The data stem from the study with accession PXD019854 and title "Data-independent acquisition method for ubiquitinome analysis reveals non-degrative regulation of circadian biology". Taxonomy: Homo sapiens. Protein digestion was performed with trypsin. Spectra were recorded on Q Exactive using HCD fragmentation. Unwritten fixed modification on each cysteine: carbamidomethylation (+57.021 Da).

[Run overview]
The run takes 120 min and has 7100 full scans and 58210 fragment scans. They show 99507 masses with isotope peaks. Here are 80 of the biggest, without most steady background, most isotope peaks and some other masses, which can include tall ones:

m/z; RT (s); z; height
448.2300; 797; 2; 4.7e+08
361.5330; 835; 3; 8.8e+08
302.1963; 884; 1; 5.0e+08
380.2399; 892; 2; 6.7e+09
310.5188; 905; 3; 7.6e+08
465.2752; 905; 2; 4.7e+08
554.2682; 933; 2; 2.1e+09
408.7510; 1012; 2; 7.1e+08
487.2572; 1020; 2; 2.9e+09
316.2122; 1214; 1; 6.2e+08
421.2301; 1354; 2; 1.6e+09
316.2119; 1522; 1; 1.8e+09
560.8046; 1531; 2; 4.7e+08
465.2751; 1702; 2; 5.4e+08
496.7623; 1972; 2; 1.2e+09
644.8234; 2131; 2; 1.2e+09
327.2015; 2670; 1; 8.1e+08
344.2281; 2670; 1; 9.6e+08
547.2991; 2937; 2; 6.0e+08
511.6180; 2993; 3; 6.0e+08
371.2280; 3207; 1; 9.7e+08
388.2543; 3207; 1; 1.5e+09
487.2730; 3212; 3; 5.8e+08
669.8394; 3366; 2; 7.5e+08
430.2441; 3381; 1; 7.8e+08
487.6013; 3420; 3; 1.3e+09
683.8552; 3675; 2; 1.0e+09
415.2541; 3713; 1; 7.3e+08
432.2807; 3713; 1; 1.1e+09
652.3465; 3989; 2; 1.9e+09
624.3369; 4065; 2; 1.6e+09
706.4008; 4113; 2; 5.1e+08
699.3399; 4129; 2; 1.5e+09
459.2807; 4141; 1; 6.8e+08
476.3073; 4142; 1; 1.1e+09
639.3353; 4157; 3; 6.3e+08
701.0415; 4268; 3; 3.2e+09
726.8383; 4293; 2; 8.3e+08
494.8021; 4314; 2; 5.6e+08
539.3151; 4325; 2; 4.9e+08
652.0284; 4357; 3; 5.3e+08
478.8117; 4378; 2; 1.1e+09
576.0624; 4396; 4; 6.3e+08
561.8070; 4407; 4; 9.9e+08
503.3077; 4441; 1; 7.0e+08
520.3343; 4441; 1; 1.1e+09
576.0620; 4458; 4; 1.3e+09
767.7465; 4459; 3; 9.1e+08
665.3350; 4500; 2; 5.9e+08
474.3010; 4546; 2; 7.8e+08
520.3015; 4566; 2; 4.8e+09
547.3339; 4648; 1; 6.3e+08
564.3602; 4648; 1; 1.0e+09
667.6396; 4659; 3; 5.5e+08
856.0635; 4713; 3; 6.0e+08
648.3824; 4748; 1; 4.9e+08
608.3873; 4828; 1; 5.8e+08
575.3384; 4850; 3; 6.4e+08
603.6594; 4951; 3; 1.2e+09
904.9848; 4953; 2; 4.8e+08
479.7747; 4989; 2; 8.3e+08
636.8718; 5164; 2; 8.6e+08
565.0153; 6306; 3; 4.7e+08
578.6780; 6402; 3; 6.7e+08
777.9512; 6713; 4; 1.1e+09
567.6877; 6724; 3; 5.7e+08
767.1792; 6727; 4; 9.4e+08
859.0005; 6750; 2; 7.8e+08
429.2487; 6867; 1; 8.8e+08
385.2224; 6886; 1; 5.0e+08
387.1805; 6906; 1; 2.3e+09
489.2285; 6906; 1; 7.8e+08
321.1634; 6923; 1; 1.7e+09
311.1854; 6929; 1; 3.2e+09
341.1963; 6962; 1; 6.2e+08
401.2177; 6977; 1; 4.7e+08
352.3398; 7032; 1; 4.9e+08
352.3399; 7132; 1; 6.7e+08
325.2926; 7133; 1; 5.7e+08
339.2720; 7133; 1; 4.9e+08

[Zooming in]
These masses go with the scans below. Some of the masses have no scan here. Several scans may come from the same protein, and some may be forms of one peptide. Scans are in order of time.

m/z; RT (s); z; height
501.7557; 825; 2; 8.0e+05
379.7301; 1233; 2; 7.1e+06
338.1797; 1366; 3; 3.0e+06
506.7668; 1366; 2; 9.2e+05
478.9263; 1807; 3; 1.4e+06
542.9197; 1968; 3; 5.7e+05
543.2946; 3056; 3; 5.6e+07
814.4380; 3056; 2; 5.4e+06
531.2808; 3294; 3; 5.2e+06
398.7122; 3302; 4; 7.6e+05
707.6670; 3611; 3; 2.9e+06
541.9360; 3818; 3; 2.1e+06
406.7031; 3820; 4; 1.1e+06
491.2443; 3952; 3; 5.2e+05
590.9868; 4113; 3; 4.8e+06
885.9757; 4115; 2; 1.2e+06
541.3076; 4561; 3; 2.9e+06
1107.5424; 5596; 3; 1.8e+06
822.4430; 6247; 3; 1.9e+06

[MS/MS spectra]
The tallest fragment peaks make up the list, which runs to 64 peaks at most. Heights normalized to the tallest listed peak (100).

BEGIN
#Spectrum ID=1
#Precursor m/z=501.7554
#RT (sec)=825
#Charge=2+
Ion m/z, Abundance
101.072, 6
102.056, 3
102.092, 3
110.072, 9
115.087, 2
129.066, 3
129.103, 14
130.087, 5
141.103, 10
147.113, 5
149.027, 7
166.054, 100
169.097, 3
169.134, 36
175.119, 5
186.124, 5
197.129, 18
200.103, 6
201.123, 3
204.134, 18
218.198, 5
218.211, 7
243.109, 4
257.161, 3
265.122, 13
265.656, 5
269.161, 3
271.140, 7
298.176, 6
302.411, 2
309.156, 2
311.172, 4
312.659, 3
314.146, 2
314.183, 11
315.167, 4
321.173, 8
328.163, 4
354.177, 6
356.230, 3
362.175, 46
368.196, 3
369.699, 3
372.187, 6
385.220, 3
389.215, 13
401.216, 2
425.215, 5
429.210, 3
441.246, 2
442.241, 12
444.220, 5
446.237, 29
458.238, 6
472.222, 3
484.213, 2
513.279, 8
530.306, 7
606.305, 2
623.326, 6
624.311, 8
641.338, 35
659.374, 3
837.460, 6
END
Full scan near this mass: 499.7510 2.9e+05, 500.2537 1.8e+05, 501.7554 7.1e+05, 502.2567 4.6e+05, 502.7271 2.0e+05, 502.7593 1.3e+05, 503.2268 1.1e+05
Top candidate: K[+114.0429]AQAQPVM[+15.9949] [firm, 99%]
Source protein: ATP synthase peripheral stalk subunit b, mitochondrial (ATP5PB, P24539)
Peak labels: y1 (166.054); y3 (362.175); PV-CO internal (169.134); b5 (641.338); PV internal (197.129); y2 (265.122); b3 (442.241); b2 (314.183); b4 (513.279); b5-NH3 (624.311); b5^2 (321.173); AQA internal (271.140); b7 (837.460); b5-H2O (623.326); imm Q (101.072); y3-CH4SO (298.176); AQ internal (200.103); b3-NH3 (425.215); QAQ internal (328.163); b5-NH3^2 (312.659); y2-CH4SO (201.123); b6^2 (369.699); y1-CH4SO (102.056); y4-H2O (472.222)

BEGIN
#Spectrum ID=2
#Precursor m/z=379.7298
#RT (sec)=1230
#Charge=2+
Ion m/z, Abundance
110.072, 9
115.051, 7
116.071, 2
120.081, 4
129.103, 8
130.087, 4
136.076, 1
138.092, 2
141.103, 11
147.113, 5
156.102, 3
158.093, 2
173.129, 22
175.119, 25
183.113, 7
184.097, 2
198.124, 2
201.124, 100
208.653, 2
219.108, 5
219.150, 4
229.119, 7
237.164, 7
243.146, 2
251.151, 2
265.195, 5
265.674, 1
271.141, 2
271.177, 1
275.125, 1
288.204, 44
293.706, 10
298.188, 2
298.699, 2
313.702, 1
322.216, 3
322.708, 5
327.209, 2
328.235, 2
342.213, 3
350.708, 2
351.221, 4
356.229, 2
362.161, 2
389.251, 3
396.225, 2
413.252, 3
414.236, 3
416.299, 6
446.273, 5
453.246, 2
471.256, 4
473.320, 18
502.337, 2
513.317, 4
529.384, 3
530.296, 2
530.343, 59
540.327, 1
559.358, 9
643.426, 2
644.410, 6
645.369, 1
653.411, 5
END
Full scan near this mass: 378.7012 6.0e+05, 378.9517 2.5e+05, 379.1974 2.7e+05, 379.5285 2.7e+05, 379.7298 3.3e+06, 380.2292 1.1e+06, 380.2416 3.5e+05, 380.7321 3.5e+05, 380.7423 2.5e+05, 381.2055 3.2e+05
Top candidate: GEVGKLR [tentative, 50%] or GGVVGTLR [speculative, 30%]
Another sequence also explains some of the peaks.
Peak labels (first sequence): y2 (288.204); y1 (175.119); y4 (473.320); y4^2 (237.164); y3 (416.299); b5 (471.256); y6^2 (351.221); y6-H2O^2 (342.213); EVGK internal (414.236); y1-NH3 (158.093); b5-H2O (453.246); y2-NH3 (271.177)

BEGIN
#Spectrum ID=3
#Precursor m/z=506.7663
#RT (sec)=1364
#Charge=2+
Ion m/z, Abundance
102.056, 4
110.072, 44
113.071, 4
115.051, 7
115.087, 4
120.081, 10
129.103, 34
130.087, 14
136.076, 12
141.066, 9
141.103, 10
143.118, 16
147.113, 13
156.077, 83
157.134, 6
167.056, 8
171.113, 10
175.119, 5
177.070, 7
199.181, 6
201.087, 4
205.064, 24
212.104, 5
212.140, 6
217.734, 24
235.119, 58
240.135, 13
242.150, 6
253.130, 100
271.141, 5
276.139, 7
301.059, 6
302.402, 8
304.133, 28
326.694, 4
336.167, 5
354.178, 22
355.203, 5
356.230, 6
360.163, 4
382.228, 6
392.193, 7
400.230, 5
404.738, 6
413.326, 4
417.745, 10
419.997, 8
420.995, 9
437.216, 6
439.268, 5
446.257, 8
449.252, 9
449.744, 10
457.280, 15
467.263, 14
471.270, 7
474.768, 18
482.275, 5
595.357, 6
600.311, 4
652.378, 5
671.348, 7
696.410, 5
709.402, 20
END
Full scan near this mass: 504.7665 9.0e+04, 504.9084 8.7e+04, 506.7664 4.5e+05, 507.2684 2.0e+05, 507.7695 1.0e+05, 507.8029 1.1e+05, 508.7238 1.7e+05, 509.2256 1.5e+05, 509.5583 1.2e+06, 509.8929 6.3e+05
Top candidate: M[+15.9949]GVK[+114.0429]LTPH [firm, 99%]
Source protein: Pyrroline-5-carboxylate reductase 1, mitochondrial (PYCR1, P32322)
Peak labels: y2 (253.130); y1 (156.077); y2-H2O (235.119); imm H (110.072); b3 (304.133); b2 (205.064); y3 (354.178); y5 (709.402); parent-CH4SO^2 (474.768); K[+114.0429]LT internal (457.280); y4 (467.263); b3-CH4SO (240.135); y4-H2O (449.252); b2-CH4SO (141.066); a3 (276.139); a2 (177.070); K[+114.0429]L internal (356.230); b5-CH4SO (595.357); y6^2 (404.738); b4-CH4SO (482.275); y3-H2O (336.167); y5^2 (355.203); b6-CH4SO (696.410); K[+114.0429]LT-H2O internal (439.268)

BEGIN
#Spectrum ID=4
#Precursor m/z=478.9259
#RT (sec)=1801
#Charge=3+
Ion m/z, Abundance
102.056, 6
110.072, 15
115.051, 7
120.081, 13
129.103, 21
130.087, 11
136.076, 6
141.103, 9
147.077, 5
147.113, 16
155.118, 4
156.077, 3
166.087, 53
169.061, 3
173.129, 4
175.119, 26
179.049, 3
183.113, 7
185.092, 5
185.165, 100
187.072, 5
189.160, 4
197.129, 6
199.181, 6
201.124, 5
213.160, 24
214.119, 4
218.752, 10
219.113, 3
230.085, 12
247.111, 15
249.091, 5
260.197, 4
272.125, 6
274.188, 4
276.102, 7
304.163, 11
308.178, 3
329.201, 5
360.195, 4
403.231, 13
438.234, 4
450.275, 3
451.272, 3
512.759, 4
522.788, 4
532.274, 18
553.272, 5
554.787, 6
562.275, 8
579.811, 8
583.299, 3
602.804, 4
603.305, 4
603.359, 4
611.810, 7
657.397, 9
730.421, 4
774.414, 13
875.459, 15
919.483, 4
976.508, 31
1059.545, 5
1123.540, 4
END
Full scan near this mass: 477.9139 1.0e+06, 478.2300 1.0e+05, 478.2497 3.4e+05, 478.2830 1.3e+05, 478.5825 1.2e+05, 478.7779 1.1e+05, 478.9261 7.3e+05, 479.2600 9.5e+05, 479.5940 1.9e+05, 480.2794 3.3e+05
Top candidate: VIVM[+15.9949]TTK[+114.0429]EVER [firm, 99%]
Source protein: Tyrosine-protein phosphatase non-receptor type 11 (PTPN11, Q06124)
Peak labels: a2 (185.165); y7 (976.508); y1 (175.119); b2 (213.160); y4 (532.274); y6 (875.459); VM[+15.9949] internal (247.111); y5 (774.414); y3 (403.231); y2 (304.163); y9-CH4SO^2 (579.811); y8^2 (562.275); y9^2 (611.810); imm E (102.056); y8-H2O^2 (553.272); y8-CH4SO (1059.545); M[+15.9949]T internal (249.091); IVM[+15.9949] internal (360.195); y9-H2O^2 isotope (603.305); y9-H2O^2 (602.804); y8 (1123.540); y6^2 (438.234)

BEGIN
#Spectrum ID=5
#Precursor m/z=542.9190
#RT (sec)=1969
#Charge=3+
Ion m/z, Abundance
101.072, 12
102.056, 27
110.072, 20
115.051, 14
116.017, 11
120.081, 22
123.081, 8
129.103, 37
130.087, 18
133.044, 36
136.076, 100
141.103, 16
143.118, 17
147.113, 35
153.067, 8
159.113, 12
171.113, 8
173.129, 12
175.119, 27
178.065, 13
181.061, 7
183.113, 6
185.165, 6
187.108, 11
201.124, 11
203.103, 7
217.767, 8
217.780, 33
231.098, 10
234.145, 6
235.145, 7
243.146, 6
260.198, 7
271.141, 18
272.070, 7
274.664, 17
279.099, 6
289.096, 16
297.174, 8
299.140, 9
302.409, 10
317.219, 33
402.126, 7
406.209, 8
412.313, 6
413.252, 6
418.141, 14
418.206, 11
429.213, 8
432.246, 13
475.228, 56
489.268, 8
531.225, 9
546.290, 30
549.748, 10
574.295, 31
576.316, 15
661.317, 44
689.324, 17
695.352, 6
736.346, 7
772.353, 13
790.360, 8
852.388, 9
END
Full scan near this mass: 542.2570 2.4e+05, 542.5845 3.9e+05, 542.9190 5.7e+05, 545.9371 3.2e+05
Top candidate: CQELK[+114.0429]YDVGGGER as its M+2 isotope [firm, 99%]
Source protein: Tyrosine-protein phosphatase non-receptor type 11 (PTPN11, Q06124)
Peak labels: imm Y (136.076); y5 (475.228); a1 (133.044); y6 (574.295); imm E (102.056); y1 (175.119); VGGG internal (271.141); y7 (689.324); b2 (289.096); b3 (418.141); imm Q (101.072); y4 (418.206); b4 (531.225); y8 (852.388); b2-NH3 (272.070)

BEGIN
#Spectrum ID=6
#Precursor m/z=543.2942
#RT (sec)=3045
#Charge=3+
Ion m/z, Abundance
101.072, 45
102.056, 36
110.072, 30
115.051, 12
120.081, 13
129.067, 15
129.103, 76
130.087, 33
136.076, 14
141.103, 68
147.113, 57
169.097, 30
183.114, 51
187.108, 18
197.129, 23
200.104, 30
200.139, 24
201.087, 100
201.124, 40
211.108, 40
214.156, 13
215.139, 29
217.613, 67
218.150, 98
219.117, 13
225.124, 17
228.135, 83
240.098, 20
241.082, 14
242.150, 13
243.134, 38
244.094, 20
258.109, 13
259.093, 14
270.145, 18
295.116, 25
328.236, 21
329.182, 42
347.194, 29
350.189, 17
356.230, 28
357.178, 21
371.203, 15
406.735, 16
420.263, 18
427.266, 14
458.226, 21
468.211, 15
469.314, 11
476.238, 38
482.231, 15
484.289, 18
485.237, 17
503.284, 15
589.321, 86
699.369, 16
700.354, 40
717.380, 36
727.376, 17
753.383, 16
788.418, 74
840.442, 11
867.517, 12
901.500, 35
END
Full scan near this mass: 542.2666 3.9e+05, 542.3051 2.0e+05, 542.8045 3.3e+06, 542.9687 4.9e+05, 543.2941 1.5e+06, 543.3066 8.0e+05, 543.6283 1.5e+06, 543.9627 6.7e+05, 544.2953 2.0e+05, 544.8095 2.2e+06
Top candidate: LNEQK[+114.0429]LAQLEEAK [firm, 99%]
Source protein: ATP synthase peripheral stalk subunit b, mitochondrial (ATP5PB, P24539)
Peak labels: EA internal (201.087); y2 (218.150); y5 (589.321); b2 (228.135); y1-H2O (129.103); y7 (788.418); y1 (147.113); imm Q (101.072); a3 (329.182); y2-NH3 (201.124); b2-NH3 (211.108); y6-NH3 (700.354); y4 (476.238); LE internal (243.134); imm E (102.056); y6 (717.380); y8 (901.500); y1-NH3 (130.087); AQ internal (200.104); LE-CO internal (215.139); y3 (347.194); K[+114.0429]L internal (356.230); a2 (200.139); b3 (357.178); y4-H2O (458.226); K[+114.0429]L-CO internal (328.236); NE internal (244.094); EQ-H2O internal (240.098); QK[+114.0429]L internal (484.289); b4 (485.237); LE-H2O internal (225.124); b5 (727.376); y6-H2O^2 (350.189); y6-H2O (699.369); QK[+114.0429] internal (371.203); b4-NH3 (468.211); K[+114.0429]LA internal (427.266); EE internal (259.093); EE-H2O internal (241.082); EQ internal (258.109); QL-CO internal (214.156); QL internal (242.150)

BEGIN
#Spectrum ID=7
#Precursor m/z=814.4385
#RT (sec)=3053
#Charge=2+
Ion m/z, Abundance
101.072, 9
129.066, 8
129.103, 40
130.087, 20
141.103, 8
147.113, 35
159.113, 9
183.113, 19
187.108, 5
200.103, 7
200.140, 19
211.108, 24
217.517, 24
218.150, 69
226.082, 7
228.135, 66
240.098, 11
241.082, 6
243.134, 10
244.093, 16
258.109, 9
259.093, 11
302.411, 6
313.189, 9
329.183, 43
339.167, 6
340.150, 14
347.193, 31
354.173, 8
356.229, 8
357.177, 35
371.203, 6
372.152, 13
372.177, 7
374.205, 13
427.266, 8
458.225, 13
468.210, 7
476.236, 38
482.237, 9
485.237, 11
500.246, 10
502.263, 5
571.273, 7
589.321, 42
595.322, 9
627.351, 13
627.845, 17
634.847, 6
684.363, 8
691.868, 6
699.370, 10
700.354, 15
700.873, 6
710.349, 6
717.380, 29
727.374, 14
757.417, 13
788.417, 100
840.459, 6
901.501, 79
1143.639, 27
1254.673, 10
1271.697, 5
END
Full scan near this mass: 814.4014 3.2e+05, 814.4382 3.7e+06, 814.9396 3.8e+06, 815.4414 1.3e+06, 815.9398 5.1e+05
The same neutral mass as scan 6, at another charge and at about the same time. The peaks in common include that scan's y1, y2, y3, y4, y5, y6, y7 and y8.
Top candidate: LNEQK[+114.0429]LAQLEEAK [firm, 99%]
Source protein: ATP synthase peripheral stalk subunit b, mitochondrial (ATP5PB, P24539)
Peak labels: y7 (788.417); y8 (901.501); y2 (218.150); b2 (228.135); a3 (329.183); y5 (589.321); y1-H2O (129.103); y4 (476.236); y1 (147.113); b3 (357.177); y3 (347.193); y6 (717.380); y9 (1143.639); b2-NH3 (211.108); y1-NH3 (130.087); a2 (200.140); y10-NH3^2 (627.845); NE internal (244.093); y6-NH3 (700.354); b3-NH3 (340.150); b5 (727.374); NEQ internal (372.152); y4-H2O (458.225); y10-H2O^2 (627.351); EQ-H2O internal (240.098); b4 (485.237); EE internal (259.093); LE internal (243.134); EQK[+114.0429] internal (500.246); y6-H2O (699.370); y10-NH3 (1254.673); EQ internal (258.109); EQK[+114.0429]-H2O internal (482.237); imm Q (101.072); LAQ internal (313.189); K[+114.0429]LA internal (427.266); K[+114.0429]L internal (356.229); b4-NH3 (468.210); LEE internal (372.177); NE-H2O internal (226.082); AQ internal (200.103); QK[+114.0429] internal (371.203); y11^2 (700.873); b5-NH3 (710.349); y11-H2O^2 (691.868); b6 (840.459); EE-H2O internal (241.082); b3-H2O (339.167); y10 (1271.697)

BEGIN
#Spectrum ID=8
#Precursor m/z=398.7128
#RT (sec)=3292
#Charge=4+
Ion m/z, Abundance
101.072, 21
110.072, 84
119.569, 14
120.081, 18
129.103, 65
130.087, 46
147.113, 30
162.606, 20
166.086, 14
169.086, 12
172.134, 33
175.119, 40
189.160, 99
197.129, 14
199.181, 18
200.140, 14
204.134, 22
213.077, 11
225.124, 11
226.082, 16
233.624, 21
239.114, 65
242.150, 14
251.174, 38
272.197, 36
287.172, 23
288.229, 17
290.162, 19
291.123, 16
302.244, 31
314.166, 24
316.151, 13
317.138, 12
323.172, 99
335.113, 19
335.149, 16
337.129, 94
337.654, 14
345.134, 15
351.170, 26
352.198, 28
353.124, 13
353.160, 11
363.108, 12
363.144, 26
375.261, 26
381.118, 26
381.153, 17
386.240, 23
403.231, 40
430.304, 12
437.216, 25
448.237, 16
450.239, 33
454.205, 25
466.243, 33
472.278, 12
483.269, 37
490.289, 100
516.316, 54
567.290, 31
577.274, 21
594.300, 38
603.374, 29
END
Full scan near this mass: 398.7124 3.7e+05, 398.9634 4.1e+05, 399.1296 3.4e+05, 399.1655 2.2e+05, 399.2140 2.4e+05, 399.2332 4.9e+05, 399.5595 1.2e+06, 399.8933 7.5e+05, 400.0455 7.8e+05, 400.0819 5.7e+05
Top candidate: NLHHELELGVVM[+15.9949]GK [good, 90%]
Source protein: Oxaloacetate tautomerase FAHD1, mitochondrial (FAHD1, Q6P587)
Peak labels: imm H (110.072); y1-H2O (129.103); y1-NH3 (130.087); y4 (450.239); y1 (147.113); y3 (351.170); b7^2 (437.216); y3-CH4SO (287.172); y4-CH4SO (386.240); y2 (204.134); a2 (200.140); b5^2 (316.151)
Probably co-isolated: THSQLLIIDR/3 at m/z 399.23, with y1 (175.119); b2 (239.114); y3 (403.231); b4 (454.205); y4 (516.316); b5 (567.290)

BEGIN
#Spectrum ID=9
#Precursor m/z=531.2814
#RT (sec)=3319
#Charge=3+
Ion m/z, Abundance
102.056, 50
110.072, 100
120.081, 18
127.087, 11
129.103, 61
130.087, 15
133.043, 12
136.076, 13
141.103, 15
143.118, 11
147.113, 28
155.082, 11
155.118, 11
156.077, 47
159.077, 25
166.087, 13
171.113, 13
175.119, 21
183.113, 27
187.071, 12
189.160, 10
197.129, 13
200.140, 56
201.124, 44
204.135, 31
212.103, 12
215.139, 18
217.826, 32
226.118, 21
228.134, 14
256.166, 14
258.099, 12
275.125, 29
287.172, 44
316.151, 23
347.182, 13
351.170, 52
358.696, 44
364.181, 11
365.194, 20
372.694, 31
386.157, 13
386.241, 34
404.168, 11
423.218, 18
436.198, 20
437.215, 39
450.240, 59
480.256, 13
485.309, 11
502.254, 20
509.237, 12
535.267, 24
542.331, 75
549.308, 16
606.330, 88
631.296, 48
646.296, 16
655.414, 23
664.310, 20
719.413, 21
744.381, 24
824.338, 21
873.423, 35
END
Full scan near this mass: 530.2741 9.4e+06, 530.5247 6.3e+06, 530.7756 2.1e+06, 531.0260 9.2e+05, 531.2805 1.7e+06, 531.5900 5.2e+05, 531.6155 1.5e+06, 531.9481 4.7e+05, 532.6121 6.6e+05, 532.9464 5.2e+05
The same neutral mass as scan 8, at another charge and at about the same time. Shared peaks include that scan's b5^2, b7^2, y1, y2, y3 and y4.
Top candidate: NLHHELELGVVM[+15.9949]GK [firm, 99%]
Source protein: Oxaloacetate tautomerase FAHD1, mitochondrial (FAHD1, Q6P587)
Peak labels: imm H (110.072); y6 (606.330); y6-CH4SO (542.331); y1-H2O (129.103); y4 (450.240); a2 (200.140); y3 (351.170); imm E (102.056); b5 (631.296); y3-CH4SO (287.172); b7^2 (437.215); b7 (873.423); y4-CH4SO (386.241); b6^2 (372.694); y2 (204.135); HH internal (275.125); y1 (147.113); b6 (744.381); y7-CH4SO (655.414); b5^2 (316.151); y7 (719.413); b3 (365.194); b4 (502.254); y5 (549.308); y1-NH3 (130.087); GVV internal (256.166); b2 (228.134); LG internal (171.113); HHE-H2O internal (386.157); b3-H2O (347.182); HELE internal (509.237); y5-CH4SO (485.309); LG-CO internal (143.118); b6-NH3^2 (364.181); HHE internal (404.168)

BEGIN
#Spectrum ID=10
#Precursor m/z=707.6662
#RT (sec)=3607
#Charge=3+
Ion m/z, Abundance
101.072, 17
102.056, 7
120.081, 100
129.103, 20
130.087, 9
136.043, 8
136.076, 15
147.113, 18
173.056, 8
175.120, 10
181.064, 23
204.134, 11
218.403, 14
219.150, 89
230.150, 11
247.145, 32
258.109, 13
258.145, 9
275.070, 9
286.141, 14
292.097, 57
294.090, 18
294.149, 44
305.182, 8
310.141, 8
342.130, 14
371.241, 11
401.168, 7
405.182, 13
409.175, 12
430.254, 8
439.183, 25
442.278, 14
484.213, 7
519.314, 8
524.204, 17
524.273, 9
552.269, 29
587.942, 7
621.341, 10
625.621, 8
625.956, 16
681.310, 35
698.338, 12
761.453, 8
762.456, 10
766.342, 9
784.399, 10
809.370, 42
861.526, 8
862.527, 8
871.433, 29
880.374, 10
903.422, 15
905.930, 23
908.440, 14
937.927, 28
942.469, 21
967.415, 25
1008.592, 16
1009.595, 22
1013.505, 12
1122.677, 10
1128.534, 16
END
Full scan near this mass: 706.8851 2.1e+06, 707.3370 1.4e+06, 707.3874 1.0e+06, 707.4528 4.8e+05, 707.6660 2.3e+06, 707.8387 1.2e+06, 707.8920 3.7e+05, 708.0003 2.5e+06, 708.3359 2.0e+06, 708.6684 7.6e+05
Top candidate: VFPPDEIEQVSNK[+114.0429]DDM[+15.9949]K [firm, 99%]
Source protein: Mitochondrial carrier homolog 1 (MTCH1, Q9NZJ7)
Peak labels: imm F (120.081); a2 (219.150); y2 (294.149); PPDEIE internal (681.310); b2 (247.145); PPDEI internal (552.269); y15^2 (937.927); y7 (967.415); PPDE internal (439.183); y15-CH4SO^2 (905.930); y1-H2O (129.103); y1 (147.113); imm Q (101.072); y4 (524.204); y15^3 isotope (625.956); y7-CH4SO (903.422); PDE internal (342.130); y3 (409.175); y2-CH4SO (230.150); y1-NH3 (130.087); y5 (766.342); y15^3 (625.621); PPD internal (310.141); imm E (102.056); y7^2 (484.213)

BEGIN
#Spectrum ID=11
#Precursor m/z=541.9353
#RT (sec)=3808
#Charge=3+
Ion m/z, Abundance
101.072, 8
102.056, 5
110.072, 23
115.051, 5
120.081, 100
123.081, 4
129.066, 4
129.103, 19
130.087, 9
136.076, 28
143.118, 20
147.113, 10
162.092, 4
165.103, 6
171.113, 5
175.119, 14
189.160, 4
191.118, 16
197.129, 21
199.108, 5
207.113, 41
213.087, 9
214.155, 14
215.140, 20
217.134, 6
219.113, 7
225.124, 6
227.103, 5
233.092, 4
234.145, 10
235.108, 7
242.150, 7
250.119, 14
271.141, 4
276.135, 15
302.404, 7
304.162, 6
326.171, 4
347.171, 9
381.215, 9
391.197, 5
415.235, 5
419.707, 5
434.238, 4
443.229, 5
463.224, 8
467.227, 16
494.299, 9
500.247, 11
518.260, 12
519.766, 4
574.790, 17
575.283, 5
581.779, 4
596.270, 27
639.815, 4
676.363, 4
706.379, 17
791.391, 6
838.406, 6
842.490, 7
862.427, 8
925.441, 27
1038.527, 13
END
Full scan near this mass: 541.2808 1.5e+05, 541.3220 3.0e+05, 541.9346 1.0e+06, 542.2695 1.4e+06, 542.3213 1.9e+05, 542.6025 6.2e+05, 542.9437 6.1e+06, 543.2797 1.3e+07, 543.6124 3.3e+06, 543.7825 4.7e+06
Top candidate: NYK[+114.0429]NHFPDIFSK [good, 90%]
Source protein: Melanoma-associated antigen 8 (MAGEA8, P43361)
Peak labels: imm F (120.081); imm Y (136.076); imm H (110.072); y1-H2O (129.103); y6 (706.379); a2 (250.119); y2 (234.145); y1 (147.113); y4 (494.299); y1-NH3 (130.087); y3 (381.215); PDI internal (326.171)

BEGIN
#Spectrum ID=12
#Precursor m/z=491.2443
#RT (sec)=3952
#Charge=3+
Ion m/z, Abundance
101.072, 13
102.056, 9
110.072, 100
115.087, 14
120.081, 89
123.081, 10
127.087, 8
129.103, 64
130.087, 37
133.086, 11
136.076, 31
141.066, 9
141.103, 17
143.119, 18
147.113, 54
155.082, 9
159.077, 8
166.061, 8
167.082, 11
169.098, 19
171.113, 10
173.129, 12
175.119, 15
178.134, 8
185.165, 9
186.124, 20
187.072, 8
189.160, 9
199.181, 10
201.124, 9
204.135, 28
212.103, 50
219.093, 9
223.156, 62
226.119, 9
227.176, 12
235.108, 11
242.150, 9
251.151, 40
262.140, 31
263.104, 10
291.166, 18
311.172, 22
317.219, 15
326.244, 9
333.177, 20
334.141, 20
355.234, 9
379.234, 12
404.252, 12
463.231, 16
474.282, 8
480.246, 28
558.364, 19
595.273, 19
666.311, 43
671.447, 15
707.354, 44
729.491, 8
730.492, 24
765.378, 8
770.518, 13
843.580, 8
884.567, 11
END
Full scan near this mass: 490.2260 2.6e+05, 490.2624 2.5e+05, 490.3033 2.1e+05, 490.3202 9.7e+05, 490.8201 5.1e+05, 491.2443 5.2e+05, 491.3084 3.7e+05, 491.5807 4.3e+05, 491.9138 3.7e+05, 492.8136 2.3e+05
Top candidate: K[+114.0429]YGPFVADFADK [firm, 99%]
Source protein: ATP synthase peripheral stalk subunit b, mitochondrial (ATP5PB, P24539)
Peak labels: imm F (120.081); y1-H2O (129.103); y1 (147.113); b5 (707.354); y6 (666.311); y1-NH3 (130.087); imm Y (136.076); y2 (262.140); y4 (480.246); y3 (333.177); ADF internal (334.141); y5 (595.273); b3 (463.231); y7 (765.378)

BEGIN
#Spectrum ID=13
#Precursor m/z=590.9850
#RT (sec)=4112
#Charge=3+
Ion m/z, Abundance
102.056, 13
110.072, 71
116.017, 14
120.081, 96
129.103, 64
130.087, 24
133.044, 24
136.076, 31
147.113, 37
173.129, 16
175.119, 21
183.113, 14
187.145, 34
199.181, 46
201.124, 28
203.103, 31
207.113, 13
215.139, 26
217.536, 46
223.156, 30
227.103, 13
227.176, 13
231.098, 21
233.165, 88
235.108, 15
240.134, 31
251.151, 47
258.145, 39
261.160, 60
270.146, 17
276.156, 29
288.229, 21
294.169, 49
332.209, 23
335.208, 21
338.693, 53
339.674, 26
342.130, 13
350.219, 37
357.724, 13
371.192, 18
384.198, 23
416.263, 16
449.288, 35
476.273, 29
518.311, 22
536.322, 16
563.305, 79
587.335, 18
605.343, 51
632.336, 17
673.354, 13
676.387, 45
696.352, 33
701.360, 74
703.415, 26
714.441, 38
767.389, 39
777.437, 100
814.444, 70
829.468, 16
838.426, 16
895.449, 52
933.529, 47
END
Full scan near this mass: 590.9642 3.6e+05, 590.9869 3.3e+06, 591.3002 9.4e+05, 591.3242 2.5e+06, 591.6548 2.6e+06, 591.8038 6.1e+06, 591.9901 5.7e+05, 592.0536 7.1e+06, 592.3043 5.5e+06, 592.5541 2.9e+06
Top candidate: HIVVSCAAGVTISSIEK [firm, 99%]
Source protein: Pyrroline-5-carboxylate reductase 1, mitochondrial (PYCR1, P32322)
Peak labels: y7 (777.437); y5 (563.305); imm H (110.072); y1-H2O (129.103); b9 (895.449); y9 (933.529); b2 (251.151); y6 (676.387); b7 (767.389); y2-H2O (258.145); b3 (350.219); y1 (147.113); b4 (449.288); TI-CO internal (187.145); b6 (696.352); a2 (223.156); y4 (476.273); y2 (276.156); VT internal (201.124); TI internal (215.139); b6-H2O^2 (339.674); imm C(cam) (133.044); y1-NH3 (130.087); b7^2 (384.198); b3-H2O (332.209); b5-H2O (518.311); b8 (838.426); b5 (536.322); VT-CO internal (173.129); VT-H2O internal (183.113); imm E (102.056)

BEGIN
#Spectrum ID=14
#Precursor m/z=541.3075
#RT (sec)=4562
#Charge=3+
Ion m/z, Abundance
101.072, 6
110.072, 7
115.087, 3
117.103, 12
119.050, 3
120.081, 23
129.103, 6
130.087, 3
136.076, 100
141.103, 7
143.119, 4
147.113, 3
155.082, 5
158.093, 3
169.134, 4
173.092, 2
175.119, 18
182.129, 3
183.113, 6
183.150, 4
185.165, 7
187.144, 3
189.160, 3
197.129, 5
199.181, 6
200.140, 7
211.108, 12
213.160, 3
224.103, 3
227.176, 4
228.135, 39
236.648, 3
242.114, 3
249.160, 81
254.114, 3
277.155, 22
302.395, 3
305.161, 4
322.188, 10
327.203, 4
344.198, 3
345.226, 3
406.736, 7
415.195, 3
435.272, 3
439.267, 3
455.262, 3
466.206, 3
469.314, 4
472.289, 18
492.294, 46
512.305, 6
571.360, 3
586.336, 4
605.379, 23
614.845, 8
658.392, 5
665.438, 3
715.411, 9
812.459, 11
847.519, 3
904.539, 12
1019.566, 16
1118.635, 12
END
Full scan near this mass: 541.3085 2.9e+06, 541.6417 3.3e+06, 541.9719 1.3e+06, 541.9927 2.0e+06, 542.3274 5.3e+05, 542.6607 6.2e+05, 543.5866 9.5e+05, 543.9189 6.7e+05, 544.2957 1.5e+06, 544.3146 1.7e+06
Top candidate: YIVQVDGK[+114.0429]IGLFR [firm, 99%]
Source protein: Mitochondrial carrier homolog 1 (MTCH1, Q9NZJ7)
Peak labels: imm Y (136.076); a2 (249.160); y4 (492.294); VQ internal (228.135); y5 (605.379); imm F (120.081); b2 (277.155); y1 (175.119); y8 (1019.566); y7 (904.539); y9 (1118.635); y2 (322.188); y10-H2O^2 (614.845); IV-CO internal (185.165); VQ-CO internal (200.140); imm Q (101.072); VQV internal (327.203); y2-NH3 (305.161); y3 (435.272); DGK[+114.0429] internal (415.195); IV internal (213.160); y6 (847.519); y1-NH3 (158.093)

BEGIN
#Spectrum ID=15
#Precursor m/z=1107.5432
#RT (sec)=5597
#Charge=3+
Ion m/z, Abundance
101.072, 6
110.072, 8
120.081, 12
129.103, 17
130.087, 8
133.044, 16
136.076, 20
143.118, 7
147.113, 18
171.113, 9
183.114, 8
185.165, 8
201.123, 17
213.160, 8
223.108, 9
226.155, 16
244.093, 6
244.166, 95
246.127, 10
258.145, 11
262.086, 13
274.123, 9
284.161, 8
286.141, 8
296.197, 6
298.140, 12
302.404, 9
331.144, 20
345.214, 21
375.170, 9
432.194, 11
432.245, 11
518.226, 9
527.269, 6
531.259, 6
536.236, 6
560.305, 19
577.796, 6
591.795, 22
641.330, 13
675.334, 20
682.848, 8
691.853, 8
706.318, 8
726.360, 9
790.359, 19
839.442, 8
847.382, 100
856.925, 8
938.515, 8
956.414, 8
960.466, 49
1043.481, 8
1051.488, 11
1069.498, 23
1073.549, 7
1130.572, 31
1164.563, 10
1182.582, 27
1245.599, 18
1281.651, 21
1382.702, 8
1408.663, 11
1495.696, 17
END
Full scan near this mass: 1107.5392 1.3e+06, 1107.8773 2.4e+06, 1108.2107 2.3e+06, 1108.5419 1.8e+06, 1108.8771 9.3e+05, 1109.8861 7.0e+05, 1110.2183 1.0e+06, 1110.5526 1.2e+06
Top candidate: EVDPAGHSYILVTCLGLSYDGLLGDDQSTPK [firm, 99%]
Source protein: Melanoma-associated antigen 8 (MAGEA8, P43361)
Peak labels: y8 (847.382); y2 (244.166); y9 (960.466); y11 (1130.572); b11 (1182.582); b10 (1069.498); b11^2 (591.795); b12 (1281.651); y3 (345.214); imm Y (136.076); y6 (675.334); CLG internal (331.144); y7 (790.359); y5 (560.305); y1 (147.113); y12 (1245.599); y1-H2O (129.103); a2 (201.123); y14 (1495.696); imm C(cam) (133.044); y2-H2O (226.155); TC internal (262.086); b12^2 (641.330); GLS internal (258.145); TCLG internal (432.194); b10-H2O (1051.488); y13 (1408.663); y4 (432.245); b11-H2O (1164.563); CL-CO internal (246.127); LG internal (171.113); CL internal (274.123); TCL internal (375.170); imm H (110.072); b13^2 (691.853); LV-CO internal (185.165); b13-H2O^2 (682.848); b16^2 (856.925); b9 (956.414); LV internal (213.160); DGL internal (286.141); y1-NH3 (130.087); b7 (706.318); b13 (1382.702); y10 (1073.549); LG-CO internal (143.118); DQ internal (244.093); imm Q (101.072)

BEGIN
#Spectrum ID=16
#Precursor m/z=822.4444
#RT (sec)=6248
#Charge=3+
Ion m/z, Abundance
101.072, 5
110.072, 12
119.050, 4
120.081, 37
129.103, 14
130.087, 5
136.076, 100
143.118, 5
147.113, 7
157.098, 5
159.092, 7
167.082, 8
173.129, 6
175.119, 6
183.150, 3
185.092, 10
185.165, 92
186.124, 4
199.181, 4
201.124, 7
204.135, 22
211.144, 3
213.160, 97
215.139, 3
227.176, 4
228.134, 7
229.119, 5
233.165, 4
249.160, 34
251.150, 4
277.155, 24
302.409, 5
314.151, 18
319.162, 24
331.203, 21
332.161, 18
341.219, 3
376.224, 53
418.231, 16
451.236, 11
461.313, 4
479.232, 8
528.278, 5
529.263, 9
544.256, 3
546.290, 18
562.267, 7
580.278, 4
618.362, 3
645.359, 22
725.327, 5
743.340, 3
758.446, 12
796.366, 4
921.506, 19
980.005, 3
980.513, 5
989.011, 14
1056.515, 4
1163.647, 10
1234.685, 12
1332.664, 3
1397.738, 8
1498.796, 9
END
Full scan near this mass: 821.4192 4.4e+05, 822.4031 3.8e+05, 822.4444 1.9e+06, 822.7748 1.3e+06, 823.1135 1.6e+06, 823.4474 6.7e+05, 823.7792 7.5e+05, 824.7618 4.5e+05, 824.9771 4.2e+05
Top candidate: VLYLPSFFTYAK[+114.0429]YIVQVDGK [firm, 99%]
Source protein: Mitochondrial carrier homolog 1 (MTCH1, Q9NZJ7)
Peak labels: imm Y (136.076); b2 (213.160); a2 (185.165); b3 (376.224); imm F (120.081); LY-CO internal (249.160); y3 (319.162); LY internal (277.155); y6 (645.359); y2 (204.135); y8 (921.506); y5 (546.290); PSF-H2O internal (314.151); PSF internal (332.161); y4 (418.231); y16^2 (989.011); y1-H2O (129.103); y7 (758.446); y10 (1234.685); PS internal (185.092); y9 (1163.647); y5-NH3 (529.263); y12 (1498.796); PSFF internal (479.232); y11 (1397.738); PS-H2O internal (167.082); VQ internal (228.134); y1 (147.113); y16-H2O^2 isotope (980.513); PS-CO internal (157.098); y5-H2O (528.278); y1-NH3 (130.087); imm Q (101.072); PSFFT internal (580.278); y2-H2O (186.124); y16-H2O^2 (980.005); LP-CO internal (183.150); K[+114.0429]YIV internal (618.362); IVQ internal (341.219); PSFFTY internal (743.340); LP internal (211.144)

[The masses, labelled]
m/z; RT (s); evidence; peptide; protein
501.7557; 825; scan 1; K[+114.0429]AQAQPVM[+15.9949]; ATP5PB
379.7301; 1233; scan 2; GEVGKLR (uncertain); -
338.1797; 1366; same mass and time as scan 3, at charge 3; M[+15.9949]GVK[+114.0429]LTPH; PYCR1
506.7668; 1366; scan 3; M[+15.9949]GVK[+114.0429]LTPH; PYCR1
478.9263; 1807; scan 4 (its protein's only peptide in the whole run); VIVM[+15.9949]TTK[+114.0429]EVER; PTPN11 (rests on one peptide)
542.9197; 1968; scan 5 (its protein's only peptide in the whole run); CQELK[+114.0429]YDVGGGER as its M+2 isotope; PTPN11 (rests on one peptide)
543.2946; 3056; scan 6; LNEQK[+114.0429]LAQLEEAK; ATP5PB
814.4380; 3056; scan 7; LNEQK[+114.0429]LAQLEEAK; ATP5PB
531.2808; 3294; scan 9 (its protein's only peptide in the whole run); NLHHELELGVVM[+15.9949]GK; FAHD1 (rests on one peptide)
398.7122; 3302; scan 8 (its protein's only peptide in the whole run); NLHHELELGVVM[+15.9949]GK; FAHD1 (rests on one peptide)
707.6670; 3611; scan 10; VFPPDEIEQVSNK[+114.0429]DDM[+15.9949]K; MTCH1
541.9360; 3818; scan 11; NYK[+114.0429]NHFPDIFSK; MAGEA8
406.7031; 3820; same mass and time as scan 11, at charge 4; NYK[+114.0429]NHFPDIFSK; MAGEA8
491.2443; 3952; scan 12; K[+114.0429]YGPFVADFADK; ATP5PB
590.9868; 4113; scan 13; HIVVSCAAGVTISSIEK; PYCR1
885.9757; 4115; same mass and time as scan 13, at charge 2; HIVVSCAAGVTISSIEK; PYCR1
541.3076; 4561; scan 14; YIVQVDGK[+114.0429]IGLFR; MTCH1
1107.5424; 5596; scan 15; EVDPAGHSYILVTCLGLSYDGLLGDDQSTPK; MAGEA8
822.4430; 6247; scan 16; VLYLPSFFTYAK[+114.0429]YIVQVDGK; MTCH1

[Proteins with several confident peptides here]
- Scans 1, 6, 7 and 12: 3 peptides of ATP synthase peripheral stalk subunit b, mitochondrial (ATP5PB, P24539). These scans cover residues 115-139 and 249-256 of its 256 residues.
- Scans 3 and 13: 2 peptides of Pyrroline-5-carboxylate reductase 1, mitochondrial (PYCR1, P32322). These scans cover residues 48-55 and 90-106 of its 319 residues.
- Scans 4 and 5: 2 peptides of Tyrosine-protein phosphatase non-receptor type 11 (PTPN11, Q06124). These scans cover residues 174-186 and 352-362 of its 593 residues.
- Scans 10, 14 and 16: 3 peptides of Mitochondrial carrier homolog 1 (MTCH1, Q9NZJ7). These scans cover residues 126-150 and 172-188 of its 389 residues.
- Scans 11 and 15: 2 peptides of Melanoma-associated antigen 8 (MAGEA8, P43361). These scans cover residues 145-156 and 171-201 of its 318 residues.